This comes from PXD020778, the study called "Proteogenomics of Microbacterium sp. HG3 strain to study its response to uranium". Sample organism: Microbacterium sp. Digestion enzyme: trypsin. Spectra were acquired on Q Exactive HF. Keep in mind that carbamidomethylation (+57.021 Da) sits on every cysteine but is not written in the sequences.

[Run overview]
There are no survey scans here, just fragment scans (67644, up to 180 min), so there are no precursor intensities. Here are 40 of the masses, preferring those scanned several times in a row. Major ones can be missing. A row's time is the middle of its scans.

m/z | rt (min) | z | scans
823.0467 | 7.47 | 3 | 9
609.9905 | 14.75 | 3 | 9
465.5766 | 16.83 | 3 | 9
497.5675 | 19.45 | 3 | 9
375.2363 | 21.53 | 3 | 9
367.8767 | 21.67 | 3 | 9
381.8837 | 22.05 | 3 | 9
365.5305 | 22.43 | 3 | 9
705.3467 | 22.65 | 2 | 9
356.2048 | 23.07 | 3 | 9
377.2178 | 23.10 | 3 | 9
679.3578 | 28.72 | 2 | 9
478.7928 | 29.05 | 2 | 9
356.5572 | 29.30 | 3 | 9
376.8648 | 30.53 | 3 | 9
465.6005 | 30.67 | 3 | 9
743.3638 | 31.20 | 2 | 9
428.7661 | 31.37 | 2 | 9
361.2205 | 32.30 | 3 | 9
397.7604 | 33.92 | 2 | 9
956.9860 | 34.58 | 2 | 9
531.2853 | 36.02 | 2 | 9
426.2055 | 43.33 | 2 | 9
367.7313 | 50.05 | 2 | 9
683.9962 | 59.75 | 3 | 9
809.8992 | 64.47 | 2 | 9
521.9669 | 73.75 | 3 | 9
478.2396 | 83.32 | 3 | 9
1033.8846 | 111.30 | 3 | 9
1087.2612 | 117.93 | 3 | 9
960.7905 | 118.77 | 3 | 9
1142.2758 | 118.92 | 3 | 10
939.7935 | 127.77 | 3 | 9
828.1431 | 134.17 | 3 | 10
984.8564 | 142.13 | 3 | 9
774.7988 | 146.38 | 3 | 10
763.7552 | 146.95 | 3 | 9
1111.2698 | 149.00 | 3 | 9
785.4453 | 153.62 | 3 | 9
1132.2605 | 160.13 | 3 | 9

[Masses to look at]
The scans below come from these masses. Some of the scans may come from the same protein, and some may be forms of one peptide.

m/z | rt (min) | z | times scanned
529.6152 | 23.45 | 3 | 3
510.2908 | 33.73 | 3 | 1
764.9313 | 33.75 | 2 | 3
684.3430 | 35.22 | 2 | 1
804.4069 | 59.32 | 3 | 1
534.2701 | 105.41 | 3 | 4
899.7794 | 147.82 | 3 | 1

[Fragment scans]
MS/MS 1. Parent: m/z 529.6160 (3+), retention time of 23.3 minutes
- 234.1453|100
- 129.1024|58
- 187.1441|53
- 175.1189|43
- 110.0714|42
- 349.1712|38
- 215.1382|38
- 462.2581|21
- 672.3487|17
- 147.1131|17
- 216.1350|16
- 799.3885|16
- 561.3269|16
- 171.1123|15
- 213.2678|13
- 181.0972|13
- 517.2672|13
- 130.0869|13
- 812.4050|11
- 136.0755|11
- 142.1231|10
Fragment ions: y1 +K = 147.1131; y2 +S = 234.1453; y3 +D = 349.1712; y4 +L = 462.2581; y5 +V = 561.3269; b2 +LT = 215.1382; b7 = 799.3885; y1-H2O = 129.1024; y1-NH3 = 130.0869; y2-H2O = 216.1350; y6-NH3 = 672.3487; a2 = 187.1441
Assignment: LTNRCPGVQVLDSK
Probability: 99%

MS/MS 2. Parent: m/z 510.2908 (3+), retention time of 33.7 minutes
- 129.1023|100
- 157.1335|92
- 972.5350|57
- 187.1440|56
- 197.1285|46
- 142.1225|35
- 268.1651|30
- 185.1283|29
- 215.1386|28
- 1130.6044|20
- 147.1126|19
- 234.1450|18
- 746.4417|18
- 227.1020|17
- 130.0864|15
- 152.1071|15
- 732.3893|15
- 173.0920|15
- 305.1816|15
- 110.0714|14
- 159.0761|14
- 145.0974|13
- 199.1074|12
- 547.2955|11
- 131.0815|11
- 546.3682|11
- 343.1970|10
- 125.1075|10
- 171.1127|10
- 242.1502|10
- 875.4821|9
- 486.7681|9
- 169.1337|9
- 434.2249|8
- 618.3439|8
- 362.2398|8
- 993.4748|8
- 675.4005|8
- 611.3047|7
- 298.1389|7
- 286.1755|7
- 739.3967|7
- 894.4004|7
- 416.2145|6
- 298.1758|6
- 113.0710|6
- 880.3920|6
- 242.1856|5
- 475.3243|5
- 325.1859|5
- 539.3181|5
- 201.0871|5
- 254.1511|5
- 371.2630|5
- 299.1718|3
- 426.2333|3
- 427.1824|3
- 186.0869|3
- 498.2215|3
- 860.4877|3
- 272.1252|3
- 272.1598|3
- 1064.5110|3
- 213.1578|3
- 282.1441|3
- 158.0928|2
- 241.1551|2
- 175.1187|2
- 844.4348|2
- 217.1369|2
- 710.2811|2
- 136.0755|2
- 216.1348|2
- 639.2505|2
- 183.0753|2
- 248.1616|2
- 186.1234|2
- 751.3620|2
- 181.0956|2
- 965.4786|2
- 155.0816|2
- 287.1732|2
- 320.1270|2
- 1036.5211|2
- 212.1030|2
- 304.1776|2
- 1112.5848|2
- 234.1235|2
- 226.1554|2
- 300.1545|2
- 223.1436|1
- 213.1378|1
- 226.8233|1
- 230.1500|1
Fragment ions: y1 +K = 147.1126; y2 +S = 234.1450; y3 +K = 362.2398; y4 +L = 475.3243; y6 +EA = 675.4005; y7 +A = 746.4417; y8 +E = 875.4821; y9 +P = 972.5350; y9^2 = 486.7681; y11 +GT = 1130.6044; b2 +LT = 215.1386; b3 +A = 286.1755; y1-H2O = 129.1023; y1-NH3 = 130.0864; y2-H2O = 216.1348; y11-H2O = 1112.5848; b2-H2O = 197.1285; b3-H2O = 268.1651; b6-H2O = 539.3181; b11-H2O = 1036.5211; a2 = 187.1440; int(AIG) = 242.1502; int(IGT-H2O) = 254.1511; int(AEA) = 272.1252; int(IGT) = 272.1598; int(PEA) = 298.1389; int(TAIG) = 343.1970; int(PEAE) = 427.1824; int(PEAEA) = 498.2215; int(PEAEAL) = 611.3047
Assignment: LTAIGTPEAEALKSK
Probability: 99%

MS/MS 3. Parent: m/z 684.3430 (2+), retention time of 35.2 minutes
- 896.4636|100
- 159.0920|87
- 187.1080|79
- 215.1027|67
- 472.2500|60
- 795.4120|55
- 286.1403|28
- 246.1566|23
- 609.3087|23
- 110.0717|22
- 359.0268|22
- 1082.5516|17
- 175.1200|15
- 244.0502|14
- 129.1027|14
Fragment ions: y1 +R = 175.1200; y2 +A = 246.1566; y4 +PE = 472.2500; y5 +H = 609.3087; y7 +SV = 795.4120; y8 +T = 896.4636; y9 +W = 1082.5516; b2 +DV = 215.1027; b3 +A = 286.1403; a2 = 187.1080; imm. H = 110.0717; imm. W = 159.0920
Assignment: DVAWTSVHPEAR
Probability: 90%

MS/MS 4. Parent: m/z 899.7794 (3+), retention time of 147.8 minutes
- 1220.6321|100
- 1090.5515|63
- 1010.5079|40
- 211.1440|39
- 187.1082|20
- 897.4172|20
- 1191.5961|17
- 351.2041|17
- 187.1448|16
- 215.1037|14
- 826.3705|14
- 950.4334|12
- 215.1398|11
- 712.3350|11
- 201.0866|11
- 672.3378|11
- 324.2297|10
Fragment ions: y3 +FGK = 351.2041; y6 +MTE = 712.3350; y8 +AN = 897.4172; y9 +L = 1010.5079; y11 +PI = 1220.6321; b2 +TL = 215.1398; b9 = 950.4334; y2-NH3 = 187.1082; a2 = 187.1448; int(EA) = 201.0866; int(PI) = 211.1440; int(DV) = 215.1037; int(PIL) = 324.2297
Assignment: TLGEFEAMAEALDVPILANMTEFGK
Probability: 65%
Close rivals: TIGEFEAMAEALDVPILANMTEFGK (20%)

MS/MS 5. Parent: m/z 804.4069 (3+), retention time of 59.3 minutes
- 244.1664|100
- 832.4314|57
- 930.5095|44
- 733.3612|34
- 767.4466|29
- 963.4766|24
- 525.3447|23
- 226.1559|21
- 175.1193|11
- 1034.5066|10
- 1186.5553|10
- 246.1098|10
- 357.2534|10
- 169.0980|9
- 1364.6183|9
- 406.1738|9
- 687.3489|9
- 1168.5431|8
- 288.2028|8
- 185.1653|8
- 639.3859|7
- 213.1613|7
Fragment ions: y2 +PK = 244.1664; y3 +L = 357.2534; y5 +PA = 525.3447; y6 +N = 639.3859; y8 +GA = 767.4466; y9 +Y = 930.5095; b6 = 733.3612; b7 +V = 832.4314; b8 +M = 963.4766; b9 +A = 1034.5066; y2-H2O = 226.1559; b13-H2O = 1364.6183; int(PA) = 169.0980; int(ASS) = 246.1098; int(YGAN) = 406.1738
Assignment: RENAYVVMASSSSVYGANPALPK
Probability: 90%

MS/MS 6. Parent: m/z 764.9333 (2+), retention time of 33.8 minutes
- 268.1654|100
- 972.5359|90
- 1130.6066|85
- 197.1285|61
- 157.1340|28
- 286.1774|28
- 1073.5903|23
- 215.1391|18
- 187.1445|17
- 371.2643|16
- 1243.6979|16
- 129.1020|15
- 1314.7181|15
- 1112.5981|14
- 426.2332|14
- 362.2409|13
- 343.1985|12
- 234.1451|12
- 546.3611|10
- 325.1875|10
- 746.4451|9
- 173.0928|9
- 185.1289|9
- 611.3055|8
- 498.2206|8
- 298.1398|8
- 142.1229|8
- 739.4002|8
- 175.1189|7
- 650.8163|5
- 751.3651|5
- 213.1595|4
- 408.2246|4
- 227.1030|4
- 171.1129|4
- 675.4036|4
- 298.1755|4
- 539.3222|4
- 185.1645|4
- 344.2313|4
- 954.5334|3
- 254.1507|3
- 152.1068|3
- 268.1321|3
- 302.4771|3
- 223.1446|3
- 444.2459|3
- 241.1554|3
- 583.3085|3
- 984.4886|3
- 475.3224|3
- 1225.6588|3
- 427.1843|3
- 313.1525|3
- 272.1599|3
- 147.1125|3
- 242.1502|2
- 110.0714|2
Same neutral mass as scan 2, in a different charge state and at about the same time. Recurring here: that scan's y1, y2, y3, y4, y6, y7, y9 and y11.
Fragment ions: y1 +K = 147.1125; y2 +S = 234.1451; y3 +K = 362.2409; y4 +L = 475.3224; y5 +A = 546.3611; y6 +E = 675.4036; y7 +A = 746.4451; y9 +PE = 972.5359; y10 +T = 1073.5903; y11 +G = 1130.6066; y12 +I = 1243.6979; y13 +A = 1314.7181; b2 +LT = 215.1391; b3 +A = 286.1774; y1-H2O = 129.1020; y3-H2O = 344.2313; y9-H2O = 954.5334; y11-H2O = 1112.5981; y12-H2O = 1225.6588; b2-H2O = 197.1285; b3-H2O = 268.1654; b6-H2O = 539.3222; a2 = 187.1445; int(AI-CO) = 157.1340; int(IG) = 171.1129; int(TA) = 173.0928; int(AI) = 185.1289; int(PE) = 227.1030; int(AIG) = 242.1502; int(IGT-H2O) = 254.1507; int(IGT) = 272.1599; int(PEA) = 298.1398; int(TAIG) = 343.1985; int(PEAE) = 427.1843; int(PEAEA) = 498.2206; int(PEAEAL) = 611.3055
Assignment: LTAIGTPEAEALKSK
Probability: 99%

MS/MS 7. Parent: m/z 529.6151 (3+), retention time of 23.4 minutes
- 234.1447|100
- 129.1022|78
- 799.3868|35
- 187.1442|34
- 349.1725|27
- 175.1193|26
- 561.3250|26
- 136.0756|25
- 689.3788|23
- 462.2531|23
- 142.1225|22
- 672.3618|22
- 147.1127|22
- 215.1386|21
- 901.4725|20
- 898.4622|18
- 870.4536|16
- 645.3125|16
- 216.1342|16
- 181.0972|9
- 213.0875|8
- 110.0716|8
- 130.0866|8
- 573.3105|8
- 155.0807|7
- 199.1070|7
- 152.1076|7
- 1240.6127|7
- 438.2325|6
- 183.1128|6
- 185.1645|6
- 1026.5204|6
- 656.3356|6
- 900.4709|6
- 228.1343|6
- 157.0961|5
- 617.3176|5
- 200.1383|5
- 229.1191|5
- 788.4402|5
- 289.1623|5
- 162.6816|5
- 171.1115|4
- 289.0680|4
Same precursor as scan 1 and at about the same time. Shared peaks include scan 1's b2, b7, y1, y2, y3, y4 and y5.
Fragment ions: y1 +K = 147.1127; y2 +S = 234.1447; y3 +D = 349.1725; y4 +L = 462.2531; y5 +V = 561.3250; y6 +Q = 689.3788; y7 +V = 788.4402; b2 +LT = 215.1386; b5 +NRC = 645.3125; b7 +PG = 799.3868; b8 +V = 898.4622; b9 +Q = 1026.5204; y1-H2O = 129.1022; y1-NH3 = 130.0866; y2-H2O = 216.1342; y6-NH3 = 672.3618; a2 = 187.1442; a5 = 617.3176; int(PG) = 155.0807; int(GV) = 157.0961; int(VQ-CO) = 200.1383; int(VQ) = 228.1343; int(LD) = 229.1191
Assignment: LTNRCPGVQVLDSK
Probability: 99%

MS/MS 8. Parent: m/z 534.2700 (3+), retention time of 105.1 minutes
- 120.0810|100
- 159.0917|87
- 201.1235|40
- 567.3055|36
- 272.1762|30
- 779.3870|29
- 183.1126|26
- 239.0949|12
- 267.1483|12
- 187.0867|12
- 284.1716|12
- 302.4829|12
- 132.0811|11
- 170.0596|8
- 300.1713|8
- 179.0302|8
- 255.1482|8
Fragment ions: y2 +HK = 284.1716; y4 +PW = 567.3055; y6 +PD = 779.3870; y2-NH3 = 267.1483; a2 = 201.1235; int(WI-CO) = 272.1762; int(WI) = 300.1713; imm. F = 120.0810; imm. W = 159.0917
Assignment: EVWIFFPDPWHK
Probability: 90%

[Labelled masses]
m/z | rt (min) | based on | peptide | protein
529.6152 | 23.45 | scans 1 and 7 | LTNRCPGVQVLDSK | -
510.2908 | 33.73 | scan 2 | LTAIGTPEAEALKSK | -
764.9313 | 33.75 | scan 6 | LTAIGTPEAEALKSK | -
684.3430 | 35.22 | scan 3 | DVAWTSVHPEAR | trmB
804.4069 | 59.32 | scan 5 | RENAYVVMASSSSVYGANPALPK | -
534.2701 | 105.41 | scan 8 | EVWIFFPDPWHK | trmB
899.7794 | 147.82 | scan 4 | TLGEFEAMAEALDVPILANMTEFGK (I or L uncertain) | -

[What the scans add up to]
- Scans 3 and 8: 2 peptides of tRNA (guanine-N(7)-)-methyltransferase (trmB, A0AAJ5V6S3, Microbacterium maritypicum). These scans cover residues 43-54 and 138-149 of its 241 residues.